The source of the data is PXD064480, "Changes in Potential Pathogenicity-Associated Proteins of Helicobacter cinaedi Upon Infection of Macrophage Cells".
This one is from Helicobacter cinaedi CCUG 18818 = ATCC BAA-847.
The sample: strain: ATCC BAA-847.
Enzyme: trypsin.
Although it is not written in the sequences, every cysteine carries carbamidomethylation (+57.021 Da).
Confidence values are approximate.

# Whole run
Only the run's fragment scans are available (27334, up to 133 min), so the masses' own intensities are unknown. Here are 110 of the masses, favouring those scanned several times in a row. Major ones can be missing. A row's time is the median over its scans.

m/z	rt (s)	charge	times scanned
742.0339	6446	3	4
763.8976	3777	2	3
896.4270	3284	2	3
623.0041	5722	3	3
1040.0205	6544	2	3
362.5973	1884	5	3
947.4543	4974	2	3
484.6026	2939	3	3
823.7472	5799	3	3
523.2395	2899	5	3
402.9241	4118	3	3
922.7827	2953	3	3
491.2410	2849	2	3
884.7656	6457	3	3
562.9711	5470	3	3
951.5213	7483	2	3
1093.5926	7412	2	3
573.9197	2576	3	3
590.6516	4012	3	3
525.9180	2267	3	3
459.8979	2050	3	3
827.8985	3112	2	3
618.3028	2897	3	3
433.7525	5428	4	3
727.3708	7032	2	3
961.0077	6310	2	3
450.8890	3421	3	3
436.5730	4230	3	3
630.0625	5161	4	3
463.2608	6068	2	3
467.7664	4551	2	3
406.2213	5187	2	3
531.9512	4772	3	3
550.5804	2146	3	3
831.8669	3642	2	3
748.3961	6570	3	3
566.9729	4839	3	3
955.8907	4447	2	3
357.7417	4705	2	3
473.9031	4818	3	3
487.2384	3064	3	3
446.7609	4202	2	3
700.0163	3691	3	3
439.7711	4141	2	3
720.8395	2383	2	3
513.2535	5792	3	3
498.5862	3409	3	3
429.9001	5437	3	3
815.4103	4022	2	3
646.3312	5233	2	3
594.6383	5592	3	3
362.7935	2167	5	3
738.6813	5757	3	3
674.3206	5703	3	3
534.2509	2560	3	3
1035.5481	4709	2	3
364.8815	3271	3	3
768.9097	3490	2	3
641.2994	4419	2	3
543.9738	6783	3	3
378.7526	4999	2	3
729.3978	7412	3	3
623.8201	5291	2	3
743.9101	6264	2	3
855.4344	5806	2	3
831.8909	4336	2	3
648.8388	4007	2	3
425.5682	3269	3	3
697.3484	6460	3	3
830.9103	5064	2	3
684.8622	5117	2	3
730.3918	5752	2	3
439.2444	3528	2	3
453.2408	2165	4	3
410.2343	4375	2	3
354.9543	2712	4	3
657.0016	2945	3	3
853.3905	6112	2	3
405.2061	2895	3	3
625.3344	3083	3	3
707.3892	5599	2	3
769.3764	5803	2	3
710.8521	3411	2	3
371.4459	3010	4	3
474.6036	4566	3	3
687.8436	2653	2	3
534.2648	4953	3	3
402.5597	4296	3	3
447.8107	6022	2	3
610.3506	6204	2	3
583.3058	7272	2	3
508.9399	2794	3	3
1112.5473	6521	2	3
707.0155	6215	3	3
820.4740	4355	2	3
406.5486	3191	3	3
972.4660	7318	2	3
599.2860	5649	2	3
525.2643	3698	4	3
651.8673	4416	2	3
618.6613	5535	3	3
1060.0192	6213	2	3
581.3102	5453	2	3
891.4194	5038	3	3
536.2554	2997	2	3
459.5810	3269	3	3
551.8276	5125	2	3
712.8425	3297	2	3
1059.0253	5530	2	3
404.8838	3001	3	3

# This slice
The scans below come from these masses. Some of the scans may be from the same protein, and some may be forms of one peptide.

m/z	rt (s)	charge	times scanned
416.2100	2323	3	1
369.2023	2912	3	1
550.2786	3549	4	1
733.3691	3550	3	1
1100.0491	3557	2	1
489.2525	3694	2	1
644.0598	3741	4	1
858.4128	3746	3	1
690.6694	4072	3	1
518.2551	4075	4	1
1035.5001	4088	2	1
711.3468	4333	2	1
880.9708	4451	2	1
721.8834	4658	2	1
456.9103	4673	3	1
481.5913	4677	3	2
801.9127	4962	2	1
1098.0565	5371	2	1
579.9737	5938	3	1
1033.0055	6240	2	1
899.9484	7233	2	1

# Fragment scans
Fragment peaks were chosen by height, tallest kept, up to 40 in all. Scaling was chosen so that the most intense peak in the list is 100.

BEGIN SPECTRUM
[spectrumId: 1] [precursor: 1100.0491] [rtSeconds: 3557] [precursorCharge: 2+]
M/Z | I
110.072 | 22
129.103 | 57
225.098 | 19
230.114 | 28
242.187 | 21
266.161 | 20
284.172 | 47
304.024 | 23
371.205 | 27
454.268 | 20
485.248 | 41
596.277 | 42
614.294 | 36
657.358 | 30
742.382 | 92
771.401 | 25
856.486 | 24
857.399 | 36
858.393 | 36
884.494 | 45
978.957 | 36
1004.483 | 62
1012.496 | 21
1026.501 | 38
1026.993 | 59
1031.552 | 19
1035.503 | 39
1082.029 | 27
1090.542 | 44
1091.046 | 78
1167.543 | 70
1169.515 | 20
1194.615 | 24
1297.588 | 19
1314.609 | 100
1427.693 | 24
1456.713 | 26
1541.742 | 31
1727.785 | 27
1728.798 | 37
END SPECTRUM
Peak annotations:
1314.61 y10
742.38 y6
1091.05 parent-NH3^2+
1167.54 y9
1004.48 y8
1026.99 y17-NH3^2+
129.10 y1-H2O
284.17 y2
884.49 b8
1090.54 parent-H2O^2+
596.28 y5-H2O
485.25 y4
1035.50 y17^2+
1026.50 b17^2+
1728.80 y14 iso1
978.96 y16^2+
614.29 y5
1541.74 y12
657.36 b6
230.11 internal-TQ
1727.79 y14
371.21 y3
1456.71 b12
771.40 b7
1194.62 b10
1427.69 y11
856.49 a8
110.07 H immonium
242.19 b2
454.27 b4-NH3
266.16 y2-H2O
225.10 internal-SH
1031.55 b9
1297.59 y10-NH3
Assignment: KLTQGENIFYFDKENSHK at M+1
Match confidence: firm
Protein: HP0268 domain-containing protein (HCBAA847_2131, A0AAI8MKS3)

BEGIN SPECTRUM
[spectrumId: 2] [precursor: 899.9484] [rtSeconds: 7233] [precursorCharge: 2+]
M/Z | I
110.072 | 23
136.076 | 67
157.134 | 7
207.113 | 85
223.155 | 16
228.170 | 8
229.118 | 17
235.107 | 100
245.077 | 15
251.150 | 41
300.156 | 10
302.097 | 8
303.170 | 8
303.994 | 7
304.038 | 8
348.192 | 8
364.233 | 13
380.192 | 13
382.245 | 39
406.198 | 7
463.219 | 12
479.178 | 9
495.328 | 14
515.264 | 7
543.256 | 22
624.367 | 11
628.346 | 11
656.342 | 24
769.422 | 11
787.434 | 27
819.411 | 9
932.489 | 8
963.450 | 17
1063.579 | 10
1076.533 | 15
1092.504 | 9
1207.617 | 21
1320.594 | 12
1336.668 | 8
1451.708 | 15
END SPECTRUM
Peak annotations:
235.11 b2
207.11 a2
136.08 Y immonium
251.15 internal-LH
382.25 y3
787.43 y6
110.07 H immonium
543.26 internal-YELH
1207.62 y10
229.12 internal-LD
223.16 internal-LH-CO
1451.71 y12
245.08 internal-DE
495.33 y4
380.19 internal-ELH
364.23 y3-H2O
463.22 b4
769.42 y6-H2O
624.37 y5
300.16 internal-ALD
1063.58 y8
1336.67 y11
348.19 b3
302.10 internal-DEG
406.20 internal-IYE
Assignment: YALDEGSYIYELHIL
Match confidence: firm
Protein: HP0268 domain-containing protein (HCBAA847_2131, A0AAI8MKS3)

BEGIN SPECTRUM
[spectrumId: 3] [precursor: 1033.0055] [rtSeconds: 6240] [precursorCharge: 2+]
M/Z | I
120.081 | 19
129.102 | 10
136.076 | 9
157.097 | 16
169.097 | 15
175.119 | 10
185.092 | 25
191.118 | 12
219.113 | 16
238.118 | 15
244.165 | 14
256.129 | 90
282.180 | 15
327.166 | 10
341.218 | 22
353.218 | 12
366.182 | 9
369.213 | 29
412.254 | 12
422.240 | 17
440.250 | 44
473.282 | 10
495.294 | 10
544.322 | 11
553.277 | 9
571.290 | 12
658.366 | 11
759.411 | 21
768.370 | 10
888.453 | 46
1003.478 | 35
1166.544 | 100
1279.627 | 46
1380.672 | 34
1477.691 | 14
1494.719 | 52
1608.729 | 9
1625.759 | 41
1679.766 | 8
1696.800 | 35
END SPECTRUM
Peak annotations:
1166.54 y10
256.13 b3
1494.72 y13
888.45 y8
1279.63 y11
440.25 b5
1625.76 y14
1003.48 y9
1696.80 y15
1380.67 y12
369.21 b4
185.09 b2
341.22 a4
759.41 y7
422.24 b5-H2O
157.10 a2
238.12 b3-H2O
282.18 internal-PAL
169.10 internal-PA
1477.69 y13-NH3
571.29 b6
353.22 internal-PALA
412.25 a5
544.32 y5
658.37 y6
175.12 y1
768.37 b8-H2O
473.28 y4
136.08 Y immonium
1608.73 y14-NH3
553.28 b6-H2O
1679.77 y15-NH3
Assignment: SPALAMNTIYDETNAANLR
Match confidence: firm
Protein: Aminotransferase (HCBAA847_2065, A0AAI8QHR0)

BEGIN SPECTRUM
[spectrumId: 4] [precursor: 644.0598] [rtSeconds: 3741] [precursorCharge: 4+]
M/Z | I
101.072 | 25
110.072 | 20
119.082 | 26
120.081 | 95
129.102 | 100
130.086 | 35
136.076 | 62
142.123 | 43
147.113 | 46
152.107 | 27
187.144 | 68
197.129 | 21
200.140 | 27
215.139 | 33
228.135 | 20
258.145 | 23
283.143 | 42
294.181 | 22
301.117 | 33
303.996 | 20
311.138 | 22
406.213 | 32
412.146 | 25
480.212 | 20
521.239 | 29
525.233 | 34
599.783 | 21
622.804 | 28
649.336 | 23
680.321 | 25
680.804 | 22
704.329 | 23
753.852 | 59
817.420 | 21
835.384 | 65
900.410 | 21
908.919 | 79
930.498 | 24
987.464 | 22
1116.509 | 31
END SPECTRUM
Peak annotations:
129.10 y1-H2O
120.08 F immonium
908.92 y14^2+
187.14 a2
835.38 y13^2+
136.08 Y immonium
753.85 y12^2+
147.11 y1
283.14 internal-FY-CO
130.09 y1-NH3
215.14 b2
301.12 internal-GEN
406.21 y3
1116.51 y9
521.24 y4
622.80 y10^2+
200.14 internal-NI-CO
101.07 Q immonium
680.32 y11^2+
258.15 y2-NH3
649.34 y5
987.46 y8
311.14 internal-FY
900.41 y14-NH3^2+
197.13 b2-H2O
228.14 internal-NI
110.07 H immonium
Assignment: LTQGENIFYFDKENSHKDMQK at M+1
Match confidence: firm
Protein: HP0268 domain-containing protein (HCBAA847_2131, A0AAI8MKS3)

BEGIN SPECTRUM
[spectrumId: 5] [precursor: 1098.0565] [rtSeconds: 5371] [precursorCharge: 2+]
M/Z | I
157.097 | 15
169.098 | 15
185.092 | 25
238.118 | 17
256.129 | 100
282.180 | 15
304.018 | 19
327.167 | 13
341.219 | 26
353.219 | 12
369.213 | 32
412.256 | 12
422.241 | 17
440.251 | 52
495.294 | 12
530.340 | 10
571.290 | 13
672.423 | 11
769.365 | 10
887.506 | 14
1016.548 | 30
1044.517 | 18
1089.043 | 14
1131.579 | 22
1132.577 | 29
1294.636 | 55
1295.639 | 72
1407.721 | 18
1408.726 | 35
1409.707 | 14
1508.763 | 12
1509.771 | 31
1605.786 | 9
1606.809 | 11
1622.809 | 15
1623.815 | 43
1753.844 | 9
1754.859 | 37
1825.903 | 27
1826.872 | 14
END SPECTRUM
Peak annotations:
256.13 b3
1295.64 y11 iso1
1294.64 y11
440.25 b5
1623.82 y14 iso1
1754.86 y15 iso1
1408.73 y12 iso1
369.21 b4
1509.77 y13 iso1
1016.55 y9
1132.58 y10 iso1
341.22 a4
185.09 b2
1131.58 y10
1407.72 y12
1044.52 b10-H2O
238.12 b3-H2O
422.24 b5-H2O
1622.81 y14
282.18 internal-PAL
157.10 a2
169.10 internal-PA
887.51 y8
571.29 b6
353.22 internal-PALA
1508.76 y13
412.26 a5
530.34 y4
1605.79 y14-NH3
1753.84 y15
Assignment: SPALAMNTIYDETNAANLRK at M+2
Match confidence: firm
Protein: Aminotransferase (HCBAA847_2065, A0AAI8QHR0)

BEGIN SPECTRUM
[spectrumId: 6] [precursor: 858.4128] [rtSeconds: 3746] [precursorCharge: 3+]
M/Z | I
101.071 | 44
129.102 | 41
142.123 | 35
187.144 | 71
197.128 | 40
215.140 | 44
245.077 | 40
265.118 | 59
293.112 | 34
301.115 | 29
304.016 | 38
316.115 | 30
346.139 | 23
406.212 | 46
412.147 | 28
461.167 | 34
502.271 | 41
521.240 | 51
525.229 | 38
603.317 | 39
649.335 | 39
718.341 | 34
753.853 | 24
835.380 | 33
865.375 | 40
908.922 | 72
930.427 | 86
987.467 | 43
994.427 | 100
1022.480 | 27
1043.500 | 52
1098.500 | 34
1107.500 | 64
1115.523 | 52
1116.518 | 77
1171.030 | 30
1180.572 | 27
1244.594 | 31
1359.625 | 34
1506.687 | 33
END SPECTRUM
Peak annotations:
1116.52 y9
908.92 y14^2+
187.14 a2
1115.52 y18^2+
521.24 y4
406.21 y3
101.07 Q immonium
215.14 b2
987.47 y8
129.10 y1-H2O
197.13 b2-H2O
649.34 y5
1098.50 y9-H2O
1359.63 y11
835.38 y13^2+
1506.69 y12
1244.59 y10
1171.03 y19-NH3^2+
301.12 internal-GEN
1022.48 y16^2+
753.85 y12^2+
Assignment: LTQGENIFYFDKENSHKDMQK at M+1
Match confidence: firm
Protein: HP0268 domain-containing protein (HCBAA847_2131, A0AAI8MKS3)

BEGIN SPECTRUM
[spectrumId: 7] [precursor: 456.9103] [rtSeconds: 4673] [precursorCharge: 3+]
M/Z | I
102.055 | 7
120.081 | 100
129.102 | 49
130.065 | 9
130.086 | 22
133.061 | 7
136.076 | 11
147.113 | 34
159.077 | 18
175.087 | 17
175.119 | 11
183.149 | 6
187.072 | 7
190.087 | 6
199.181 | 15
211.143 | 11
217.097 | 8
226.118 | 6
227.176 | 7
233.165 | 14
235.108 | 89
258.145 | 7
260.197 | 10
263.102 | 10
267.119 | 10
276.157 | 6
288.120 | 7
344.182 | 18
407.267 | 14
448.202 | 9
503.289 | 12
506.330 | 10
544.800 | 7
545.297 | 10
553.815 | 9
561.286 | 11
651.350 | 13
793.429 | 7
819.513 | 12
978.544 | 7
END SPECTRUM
Peak annotations:
120.08 F immonium
235.11 a2
129.10 y1-H2O
147.11 y1
130.09 y1-NH3
159.08 internal-TG
407.27 y3
819.51 y7
503.29 y9^2+
545.30 y10-NH3^2+
260.20 y2
263.10 b2
506.33 y4
553.82 y10^2+
288.12 internal-TGE
102.06 E immonium
187.07 internal-GE
544.80 y10-H2O^2+
Assignment: DFTGEANKVFLK
Match confidence: firm
Protein: Aminotransferase (HCBAA847_2065, A0AAI8QHR0)

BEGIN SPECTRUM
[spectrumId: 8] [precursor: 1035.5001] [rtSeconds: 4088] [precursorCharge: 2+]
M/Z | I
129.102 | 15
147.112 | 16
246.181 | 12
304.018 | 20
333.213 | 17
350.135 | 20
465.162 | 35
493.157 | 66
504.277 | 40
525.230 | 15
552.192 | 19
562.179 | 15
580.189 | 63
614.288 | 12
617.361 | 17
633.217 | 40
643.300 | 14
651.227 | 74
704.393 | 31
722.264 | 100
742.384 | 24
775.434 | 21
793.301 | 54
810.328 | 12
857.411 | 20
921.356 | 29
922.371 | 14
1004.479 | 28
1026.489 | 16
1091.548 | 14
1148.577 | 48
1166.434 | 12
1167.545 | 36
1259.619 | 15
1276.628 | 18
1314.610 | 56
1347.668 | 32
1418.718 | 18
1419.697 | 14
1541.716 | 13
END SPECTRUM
Peak annotations:
1314.61 y10
1167.55 y9
1004.48 y8
742.38 y6
857.41 y7
147.11 y1
1026.49 parent-H2O^2+
129.10 y1-H2O
643.30 b6
614.29 y5
Assignment: LTQGENIFYFDKENSHK
Match confidence: firm
Protein: HP0268 domain-containing protein (HCBAA847_2131, A0AAI8MKS3)

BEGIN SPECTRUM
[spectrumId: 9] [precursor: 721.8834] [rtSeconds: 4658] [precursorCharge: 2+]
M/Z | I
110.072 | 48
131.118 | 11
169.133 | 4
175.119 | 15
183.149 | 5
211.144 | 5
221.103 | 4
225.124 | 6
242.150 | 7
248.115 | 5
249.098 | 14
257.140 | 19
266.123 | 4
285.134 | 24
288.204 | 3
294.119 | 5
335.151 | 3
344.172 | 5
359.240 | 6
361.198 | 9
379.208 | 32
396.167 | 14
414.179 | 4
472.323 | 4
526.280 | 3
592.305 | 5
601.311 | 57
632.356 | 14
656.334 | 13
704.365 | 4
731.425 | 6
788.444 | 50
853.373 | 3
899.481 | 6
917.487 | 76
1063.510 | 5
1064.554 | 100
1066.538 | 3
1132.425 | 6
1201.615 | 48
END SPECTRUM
Peak annotations:
1064.55 y9
917.49 y8
601.31 y10^2+
788.44 y7
110.07 H immonium
1201.62 y10
379.21 b3
285.13 internal-HF
257.14 internal-HF-CO
175.12 y1
632.36 y5
396.17 internal-HFE-H2O
656.33 y11-H2O^2+
361.20 b3-H2O
242.15 b2
359.24 y3
225.12 b2-NH3
899.48 y8-H2O
731.43 y6
592.31 y10-H2O^2+
414.18 internal-HFE
266.12 internal-QH
472.32 y4
526.28 b4
288.20 y2
Assignment: IQHFEGVCIAIR
Match confidence: firm
Protein: Large ribosomal subunit protein bL19 (rplS, A0AAI8MKW1)

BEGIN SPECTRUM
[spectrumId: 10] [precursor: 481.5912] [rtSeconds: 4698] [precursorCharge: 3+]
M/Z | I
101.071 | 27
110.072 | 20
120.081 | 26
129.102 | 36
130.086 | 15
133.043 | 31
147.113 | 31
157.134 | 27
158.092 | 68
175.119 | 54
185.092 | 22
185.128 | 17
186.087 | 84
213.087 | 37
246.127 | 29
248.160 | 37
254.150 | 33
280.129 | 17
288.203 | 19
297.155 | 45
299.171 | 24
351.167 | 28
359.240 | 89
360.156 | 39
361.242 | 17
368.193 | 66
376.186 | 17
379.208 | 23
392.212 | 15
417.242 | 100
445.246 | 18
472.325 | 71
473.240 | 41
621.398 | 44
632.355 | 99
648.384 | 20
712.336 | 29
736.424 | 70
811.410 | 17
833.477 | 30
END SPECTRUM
The same neutral mass as scan 9, in a different charge state. Recurring here: that scan's b3, y1, y2, y3, y4 and y5.
Peak annotations:
632.36 y5
359.24 y3
472.33 y4
158.09 y1-NH3
175.12 y1
133.04 C(cam) immonium
712.34 b6
101.07 Q immonium
120.08 F immonium
379.21 b3
110.07 H immonium
288.20 y2
811.41 b7
Assignment: IQHFEGVCIAIR
Match confidence: firm
Protein: Large ribosomal subunit protein bL19 (rplS, A0AAI8MKW1)

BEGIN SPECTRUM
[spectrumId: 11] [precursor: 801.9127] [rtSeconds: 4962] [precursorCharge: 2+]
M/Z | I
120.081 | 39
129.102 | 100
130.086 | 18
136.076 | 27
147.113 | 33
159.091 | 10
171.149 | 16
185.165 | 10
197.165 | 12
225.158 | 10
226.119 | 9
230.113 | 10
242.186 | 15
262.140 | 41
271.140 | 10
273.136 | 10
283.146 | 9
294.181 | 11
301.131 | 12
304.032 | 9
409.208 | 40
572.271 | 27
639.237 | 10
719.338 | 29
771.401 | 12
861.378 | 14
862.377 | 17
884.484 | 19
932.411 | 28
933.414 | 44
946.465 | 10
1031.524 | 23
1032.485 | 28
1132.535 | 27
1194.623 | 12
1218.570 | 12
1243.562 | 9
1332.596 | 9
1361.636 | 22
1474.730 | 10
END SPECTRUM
Peak annotations:
129.10 y1-H2O
262.14 y2
409.21 y3
120.08 F immonium
147.11 y1
719.34 y5
136.08 Y immonium
1132.54 y9
572.27 y4
1361.64 y11
884.48 b8
130.09 y1-NH3
242.19 b2
771.40 b7
1194.62 b10
946.47 y7
230.11 internal-TQ
1474.73 y12
225.16 b2-NH3
1243.56 y10-NH3
Assignment: KLTQGENIFYFDK
Match confidence: firm
Protein: HP0268 domain-containing protein (HCBAA847_2131, A0AAI8MKS3)

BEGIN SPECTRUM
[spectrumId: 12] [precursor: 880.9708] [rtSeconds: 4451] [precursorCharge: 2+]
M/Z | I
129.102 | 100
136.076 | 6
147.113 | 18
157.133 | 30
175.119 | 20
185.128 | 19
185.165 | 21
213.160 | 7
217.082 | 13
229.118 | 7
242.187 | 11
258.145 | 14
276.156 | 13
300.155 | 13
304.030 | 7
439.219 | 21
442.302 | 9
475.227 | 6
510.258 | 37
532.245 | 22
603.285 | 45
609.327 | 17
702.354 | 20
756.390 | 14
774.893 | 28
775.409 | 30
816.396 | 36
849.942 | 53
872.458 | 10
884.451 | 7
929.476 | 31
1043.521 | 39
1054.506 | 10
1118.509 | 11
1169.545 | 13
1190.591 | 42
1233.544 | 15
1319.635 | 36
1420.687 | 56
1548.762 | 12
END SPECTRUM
Peak annotations:
1420.69 y13
603.29 y6
1190.59 y11
1043.52 y10
816.40 y8
1319.64 y12
929.48 y9
774.89 y14^2+
532.25 y5
185.17 a2
702.35 y7
175.12 y1
242.19 internal-LK
872.46 parent-NH3^2+
442.30 b4
213.16 b2
475.23 y4
Assignment: VLKTEFNLNVAGGQDR
Match confidence: firm
Protein: Aminotransferase (HCBAA847_2065, A0AAI8QHR0)
Further peaks fit a co-eluting peptide: ALDTQDSM[+15.9949]QFVAYEK [z=2] - y1 147.11, b2 185.13, y2 276.16, b3 300.16, y3 439.22, y4 510.26, y5 609.33, y6 756.39, y7 884.45, y10 1233.54

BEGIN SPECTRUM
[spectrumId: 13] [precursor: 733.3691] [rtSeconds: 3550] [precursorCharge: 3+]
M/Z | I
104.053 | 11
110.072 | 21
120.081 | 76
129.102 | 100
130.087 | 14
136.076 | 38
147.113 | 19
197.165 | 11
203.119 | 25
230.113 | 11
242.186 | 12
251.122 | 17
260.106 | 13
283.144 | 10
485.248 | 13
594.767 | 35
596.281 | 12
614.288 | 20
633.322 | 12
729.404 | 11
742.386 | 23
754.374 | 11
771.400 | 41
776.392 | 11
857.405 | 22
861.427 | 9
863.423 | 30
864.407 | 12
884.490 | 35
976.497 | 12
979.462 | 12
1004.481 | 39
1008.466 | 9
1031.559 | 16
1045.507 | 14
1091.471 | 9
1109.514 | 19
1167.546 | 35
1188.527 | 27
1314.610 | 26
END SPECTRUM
Against scan 8, this peptide measures about 128.10 Da heavier. Recurring here: that scan's y1, y5, y6, y7, y8, y9 and y10. Moved by the same mass: scan 8's b6 to 771.40 (b7 here).
Peak annotations:
129.10 y1-H2O
120.08 F immonium
771.40 b7
1004.48 y8
136.08 Y immonium
1167.55 y9
884.49 b8
1314.61 y10
742.39 y6
857.41 y7
110.07 H immonium
614.29 y5
147.11 y1
1031.56 b9
130.09 y1-NH3
485.25 y4
242.19 b2
596.28 y5-H2O
864.41 y14^2+
230.11 internal-TQ
754.37 b7-NH3
Assignment: KLTQGENIFYFDKENSHK
Match confidence: firm
Protein: HP0268 domain-containing protein (HCBAA847_2131, A0AAI8MKS3)

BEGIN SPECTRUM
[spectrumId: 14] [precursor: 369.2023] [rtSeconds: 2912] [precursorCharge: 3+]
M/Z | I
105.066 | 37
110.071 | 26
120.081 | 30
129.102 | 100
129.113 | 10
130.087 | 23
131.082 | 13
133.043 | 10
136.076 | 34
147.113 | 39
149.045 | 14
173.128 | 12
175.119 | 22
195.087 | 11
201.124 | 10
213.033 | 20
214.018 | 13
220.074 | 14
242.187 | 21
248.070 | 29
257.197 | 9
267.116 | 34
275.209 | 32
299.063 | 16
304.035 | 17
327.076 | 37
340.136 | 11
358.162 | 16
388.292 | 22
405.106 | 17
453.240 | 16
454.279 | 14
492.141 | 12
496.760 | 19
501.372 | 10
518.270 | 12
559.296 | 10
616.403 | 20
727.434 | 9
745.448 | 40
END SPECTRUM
Peak annotations:
129.10 y1-H2O
745.45 y6
147.11 y1
275.21 y2
130.09 y1-NH3
388.29 y3
616.40 y5
496.76 y8^2+
405.11 internal-CED
453.24 y7^2+
358.16 internal-EDI
173.13 a2
492.14 internal-SCED
201.12 b2
133.04 C(cam) immonium
501.37 y4
727.43 y6-H2O
257.20 y2-H2O
Assignment: ISCEDILKK
Match confidence: firm
Protein: HP0268 domain-containing protein (HCBAA847_2131, A0AAI8MKS3)

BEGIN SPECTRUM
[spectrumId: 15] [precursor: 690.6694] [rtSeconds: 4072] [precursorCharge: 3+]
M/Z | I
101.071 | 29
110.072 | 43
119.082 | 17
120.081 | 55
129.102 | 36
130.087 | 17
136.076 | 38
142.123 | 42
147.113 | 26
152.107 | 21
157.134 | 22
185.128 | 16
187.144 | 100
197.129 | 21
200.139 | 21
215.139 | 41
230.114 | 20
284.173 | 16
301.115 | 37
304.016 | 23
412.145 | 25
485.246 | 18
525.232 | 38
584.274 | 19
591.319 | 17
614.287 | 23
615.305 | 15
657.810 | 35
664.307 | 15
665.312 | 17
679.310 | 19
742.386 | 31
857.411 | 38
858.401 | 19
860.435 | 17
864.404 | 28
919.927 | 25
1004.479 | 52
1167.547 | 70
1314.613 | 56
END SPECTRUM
Same neutral mass as scan 8, at another charge and at about the same time. Recurring here: that scan's y1, y5, y6, y7, y8, y9 and y10.
Peak annotations:
187.14 a2
1167.55 y9
1314.61 y10
120.08 F immonium
1004.48 y8
110.07 H immonium
215.14 b2
136.08 Y immonium
857.41 y7
301.12 internal-GEN
129.10 y1-H2O
657.81 y10^2+
742.39 y6
101.07 Q immonium
864.40 y14^2+
147.11 y1
919.93 y15-NH3^2+
614.29 y5
197.13 b2-H2O
230.11 internal-TQ
584.27 y9^2+
485.25 y4
130.09 y1-NH3
284.17 y2
Assignment: LTQGENIFYFDKENSHK
Match confidence: firm
Protein: HP0268 domain-containing protein (HCBAA847_2131, A0AAI8MKS3)

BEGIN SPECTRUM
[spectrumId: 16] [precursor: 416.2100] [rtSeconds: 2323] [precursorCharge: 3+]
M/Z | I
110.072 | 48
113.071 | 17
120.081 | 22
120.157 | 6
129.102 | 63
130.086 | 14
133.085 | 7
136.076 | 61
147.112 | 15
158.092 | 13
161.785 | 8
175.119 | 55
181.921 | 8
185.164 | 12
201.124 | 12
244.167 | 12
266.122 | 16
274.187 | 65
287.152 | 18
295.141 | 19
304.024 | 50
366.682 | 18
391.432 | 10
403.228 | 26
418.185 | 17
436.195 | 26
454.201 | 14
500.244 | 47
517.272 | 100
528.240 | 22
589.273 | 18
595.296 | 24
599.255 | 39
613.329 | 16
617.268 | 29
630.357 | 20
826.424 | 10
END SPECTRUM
Peak annotations:
517.27 y4
274.19 y2
136.08 Y immonium
175.12 y1
110.07 H immonium
500.24 y4-NH3
599.26 b6-H2O
617.27 b6
436.20 b5-H2O
403.23 y3
528.24 b10-NH3^2+
630.36 y5
589.27 a6
613.33 y5-NH3
266.12 b3
454.20 b5
158.09 y1-NH3
Assignment: AGHSTYLNEVR
Match confidence: firm
Protein: HP0268 domain-containing protein (HCBAA847_2131, A0AAI8MKS3)

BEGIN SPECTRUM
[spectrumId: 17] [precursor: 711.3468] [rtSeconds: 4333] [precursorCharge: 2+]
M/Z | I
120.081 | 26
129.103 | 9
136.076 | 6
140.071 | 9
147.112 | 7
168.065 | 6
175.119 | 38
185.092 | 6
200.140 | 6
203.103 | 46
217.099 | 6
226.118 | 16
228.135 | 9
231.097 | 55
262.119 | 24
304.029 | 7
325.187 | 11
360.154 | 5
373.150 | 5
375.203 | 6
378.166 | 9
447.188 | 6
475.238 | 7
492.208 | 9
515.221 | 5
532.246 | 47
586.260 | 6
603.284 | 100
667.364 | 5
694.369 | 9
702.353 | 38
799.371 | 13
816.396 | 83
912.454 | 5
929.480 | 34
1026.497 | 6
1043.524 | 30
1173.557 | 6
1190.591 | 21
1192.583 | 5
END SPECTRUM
Peak annotations:
603.28 y6
816.40 y8
231.10 b2
532.25 y5
203.10 a2
702.35 y7
175.12 y1
929.48 y9
1043.52 y10
120.08 F immonium
262.12 internal-FN
1190.59 y11
799.37 y8-NH3
228.14 internal-NL
378.17 b3
492.21 b4
200.14 internal-NL-CO
1026.50 y10-NH3
375.20 internal-FNL
586.26 y6-NH3
1173.56 y11-NH3
360.15 b3-H2O
912.45 y9-NH3
515.22 y5-NH3
Assignment: TEFNLNVAGGQDR at M+1
Match confidence: firm
Protein: Aminotransferase (HCBAA847_2065, A0AAI8QHR0)

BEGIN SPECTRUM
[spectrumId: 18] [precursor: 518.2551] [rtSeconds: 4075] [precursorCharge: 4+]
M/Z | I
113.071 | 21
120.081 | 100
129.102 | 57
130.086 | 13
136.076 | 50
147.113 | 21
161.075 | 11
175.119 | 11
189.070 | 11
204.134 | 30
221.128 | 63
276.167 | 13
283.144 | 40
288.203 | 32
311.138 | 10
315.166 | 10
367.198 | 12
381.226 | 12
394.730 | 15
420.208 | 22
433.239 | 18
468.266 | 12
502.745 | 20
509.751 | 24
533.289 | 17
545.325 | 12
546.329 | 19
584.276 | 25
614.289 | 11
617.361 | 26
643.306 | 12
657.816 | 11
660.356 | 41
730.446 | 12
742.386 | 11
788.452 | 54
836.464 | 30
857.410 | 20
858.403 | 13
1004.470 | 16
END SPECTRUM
Same neutral mass as scan 15, at another charge and at about the same time. Shared peaks include scan 15's y1, y5, y6, y7, y9^2+ and y10^2+.
Peak annotations:
120.08 F immonium
129.10 y1-H2O
136.08 Y immonium
584.28 y9^2+
420.21 y7-H2O^2+
147.11 y1
502.75 y8^2+
857.41 y7
130.09 y1-NH3
643.31 b6
742.39 y6
614.29 y5
657.82 y10^2+
Assignment: LTQGENIFYFDKENSHK
Match confidence: firm
Protein: HP0268 domain-containing protein (HCBAA847_2131, A0AAI8MKS3)

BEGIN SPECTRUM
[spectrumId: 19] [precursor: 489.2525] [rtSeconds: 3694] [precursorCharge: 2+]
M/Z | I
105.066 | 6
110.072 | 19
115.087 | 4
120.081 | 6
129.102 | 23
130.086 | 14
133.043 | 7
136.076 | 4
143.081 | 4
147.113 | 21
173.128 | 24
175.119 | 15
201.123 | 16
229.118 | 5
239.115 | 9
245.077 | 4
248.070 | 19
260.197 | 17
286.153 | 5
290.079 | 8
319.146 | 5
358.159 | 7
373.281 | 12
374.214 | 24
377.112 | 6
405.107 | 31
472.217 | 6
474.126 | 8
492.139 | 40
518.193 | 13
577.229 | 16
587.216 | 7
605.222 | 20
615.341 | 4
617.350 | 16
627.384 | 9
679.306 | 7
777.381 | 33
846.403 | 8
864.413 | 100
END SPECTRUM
Against scan 14, this peptide measures about 128.09 Da lighter. The peaks in common include that scan's b2 and y1. Moved by the same mass: scan 14's y3 to 260.20 (y2 here), y4 to 373.28 (y3 here), y6 to 617.35 (y5 here).
Peak annotations:
864.41 y7
492.14 internal-SCED
777.38 y6
405.11 internal-CED
173.13 a2
129.10 y1-H2O
147.11 y1
605.22 b5
248.07 internal-SC
260.20 y2
617.35 y5
201.12 b2
577.23 a5
130.09 y1-NH3
518.19 internal-CEDI
373.28 y3
290.08 internal-CE
846.40 y7-H2O
587.22 b5-H2O
133.04 C(cam) immonium
358.16 internal-EDI
377.11 internal-SCE
229.12 internal-DI
245.08 internal-ED
Assignment: ISCEDILK
Match confidence: firm
Protein: HP0268 domain-containing protein (HCBAA847_2131, A0AAI8MKS3)

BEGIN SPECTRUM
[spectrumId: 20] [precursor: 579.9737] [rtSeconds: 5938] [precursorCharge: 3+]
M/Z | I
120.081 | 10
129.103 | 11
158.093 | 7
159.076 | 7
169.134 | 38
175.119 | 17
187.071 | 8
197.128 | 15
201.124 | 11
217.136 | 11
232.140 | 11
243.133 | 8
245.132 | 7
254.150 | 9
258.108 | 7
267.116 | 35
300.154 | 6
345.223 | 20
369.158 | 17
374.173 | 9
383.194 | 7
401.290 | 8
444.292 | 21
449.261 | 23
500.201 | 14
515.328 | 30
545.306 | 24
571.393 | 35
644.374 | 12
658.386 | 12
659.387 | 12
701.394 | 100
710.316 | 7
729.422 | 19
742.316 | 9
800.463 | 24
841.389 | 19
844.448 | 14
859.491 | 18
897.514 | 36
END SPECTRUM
Peak annotations: -
Assignment: unassigned

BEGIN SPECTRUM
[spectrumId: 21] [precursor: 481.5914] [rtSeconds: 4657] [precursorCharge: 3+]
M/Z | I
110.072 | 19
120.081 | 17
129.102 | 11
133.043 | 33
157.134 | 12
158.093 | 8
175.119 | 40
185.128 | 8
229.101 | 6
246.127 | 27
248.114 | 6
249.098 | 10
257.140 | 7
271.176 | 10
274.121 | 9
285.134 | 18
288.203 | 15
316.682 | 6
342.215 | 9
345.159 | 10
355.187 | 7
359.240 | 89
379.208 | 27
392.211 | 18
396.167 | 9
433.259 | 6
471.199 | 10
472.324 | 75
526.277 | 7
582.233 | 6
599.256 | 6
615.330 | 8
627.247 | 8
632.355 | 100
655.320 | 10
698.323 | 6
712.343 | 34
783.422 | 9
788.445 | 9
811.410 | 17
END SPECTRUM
Same neutral mass as scan 9, at another charge and at about the same time. Shared peaks include scan 9's b3, b4, y1, y2, y3, y4, y5 and y7.
Peak annotations:
632.36 y5
359.24 y3
472.32 y4
175.12 y1
712.34 b6
133.04 C(cam) immonium
246.13 internal-CI-CO
379.21 b3
110.07 H immonium
285.13 internal-HF
120.08 F immonium
811.41 b7
288.20 y2
157.13 internal-IA-CO
345.16 internal-CIA
655.32 b5
271.18 y2-NH3
471.20 internal-HFEG
342.22 y3-NH3
788.45 y7
274.12 internal-CI
185.13 internal-IA
158.09 y1-NH3
615.33 y5-NH3
257.14 internal-HF-CO
526.28 b4
316.68 y5^2+
Assignment: IQHFEGVCIAIR
Match confidence: firm
Protein: Large ribosomal subunit protein bL19 (rplS, A0AAI8MKW1)

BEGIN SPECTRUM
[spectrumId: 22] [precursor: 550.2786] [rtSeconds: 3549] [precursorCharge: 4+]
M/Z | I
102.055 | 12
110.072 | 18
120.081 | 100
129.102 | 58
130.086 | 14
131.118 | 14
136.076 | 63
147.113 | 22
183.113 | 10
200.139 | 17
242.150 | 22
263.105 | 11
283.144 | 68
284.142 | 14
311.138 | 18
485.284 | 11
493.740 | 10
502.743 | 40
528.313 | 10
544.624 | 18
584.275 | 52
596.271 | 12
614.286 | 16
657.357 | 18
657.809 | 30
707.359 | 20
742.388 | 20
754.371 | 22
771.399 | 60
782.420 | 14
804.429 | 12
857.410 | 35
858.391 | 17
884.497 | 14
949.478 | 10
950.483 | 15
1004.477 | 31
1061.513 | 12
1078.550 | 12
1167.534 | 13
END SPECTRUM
The same neutral mass as scan 13, in a different charge state and at about the same time. Recurring here: scan 13's b7, y1, y5, y6, y7, y8 and y9.
Peak annotations:
120.08 F immonium
283.14 internal-FY-CO
136.08 Y immonium
771.40 b7
129.10 y1-H2O
584.28 y9^2+
502.74 y8^2+
857.41 y7
1004.48 y8
657.81 y10^2+
754.37 b7-NH3
147.11 y1
742.39 y6
657.36 b6
110.07 H immonium
311.14 internal-FY
614.29 y5
130.09 y1-NH3
1167.53 y9
102.06 E immonium
528.31 b5
493.74 y8-H2O^2+
Assignment: KLTQGENIFYFDKENSHK
Match confidence: firm
Protein: HP0268 domain-containing protein (HCBAA847_2131, A0AAI8MKS3)

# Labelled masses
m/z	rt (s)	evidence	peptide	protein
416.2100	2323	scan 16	AGHSTYLNEVR	HP0268 domain-containing protein (A0AAI8MKS3)
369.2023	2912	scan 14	ISCEDILKK	HP0268 domain-containing protein (A0AAI8MKS3)
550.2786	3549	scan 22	KLTQGENIFYFDKENSHK	HP0268 domain-containing protein (A0AAI8MKS3)
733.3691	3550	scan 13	KLTQGENIFYFDKENSHK	HP0268 domain-containing protein (A0AAI8MKS3)
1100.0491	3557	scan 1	KLTQGENIFYFDKENSHK at M+1	HP0268 domain-containing protein (A0AAI8MKS3)
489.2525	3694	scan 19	ISCEDILK	HP0268 domain-containing protein (A0AAI8MKS3)
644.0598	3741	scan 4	LTQGENIFYFDKENSHKDMQK at M+1	HP0268 domain-containing protein (A0AAI8MKS3)
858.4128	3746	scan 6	LTQGENIFYFDKENSHKDMQK at M+1	HP0268 domain-containing protein (A0AAI8MKS3)
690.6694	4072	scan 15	LTQGENIFYFDKENSHK	HP0268 domain-containing protein (A0AAI8MKS3)
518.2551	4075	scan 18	LTQGENIFYFDKENSHK	HP0268 domain-containing protein (A0AAI8MKS3)
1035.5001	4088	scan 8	LTQGENIFYFDKENSHK	HP0268 domain-containing protein (A0AAI8MKS3)
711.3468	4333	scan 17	TEFNLNVAGGQDR at M+1	Aminotransferase (A0AAI8QHR0)
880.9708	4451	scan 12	VLKTEFNLNVAGGQDR	Aminotransferase (A0AAI8QHR0)
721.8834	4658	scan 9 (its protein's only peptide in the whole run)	IQHFEGVCIAIR	rplS (rests on one peptide)
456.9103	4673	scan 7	DFTGEANKVFLK	Aminotransferase (A0AAI8QHR0)
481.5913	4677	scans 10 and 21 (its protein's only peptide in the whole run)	IQHFEGVCIAIR	rplS (rests on one peptide)
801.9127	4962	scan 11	KLTQGENIFYFDK	HP0268 domain-containing protein (A0AAI8MKS3)
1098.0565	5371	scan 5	SPALAMNTIYDETNAANLRK at M+2	Aminotransferase (A0AAI8QHR0)
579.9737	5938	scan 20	unassigned	-
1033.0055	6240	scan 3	SPALAMNTIYDETNAANLR	Aminotransferase (A0AAI8QHR0)
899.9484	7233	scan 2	YALDEGSYIYELHIL	HP0268 domain-containing protein (A0AAI8MKS3)

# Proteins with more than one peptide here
- Scans 1, 2, 4, 6, 8, 11, 13, 14, 15, 16, 18, 19 and 22: 8 peptides of HP0268 domain-containing protein (HCBAA847_2131, A0AAI8MKS3). These scans cover residues 21-50 and 58-83 of its 83 residues.
- Scans 3, 5, 7, 12 and 17: 5 peptides of Aminotransferase (HCBAA847_2065, A0AAI8QHR0). These scans cover residues 295-330 and 367-378 of its 385 residues.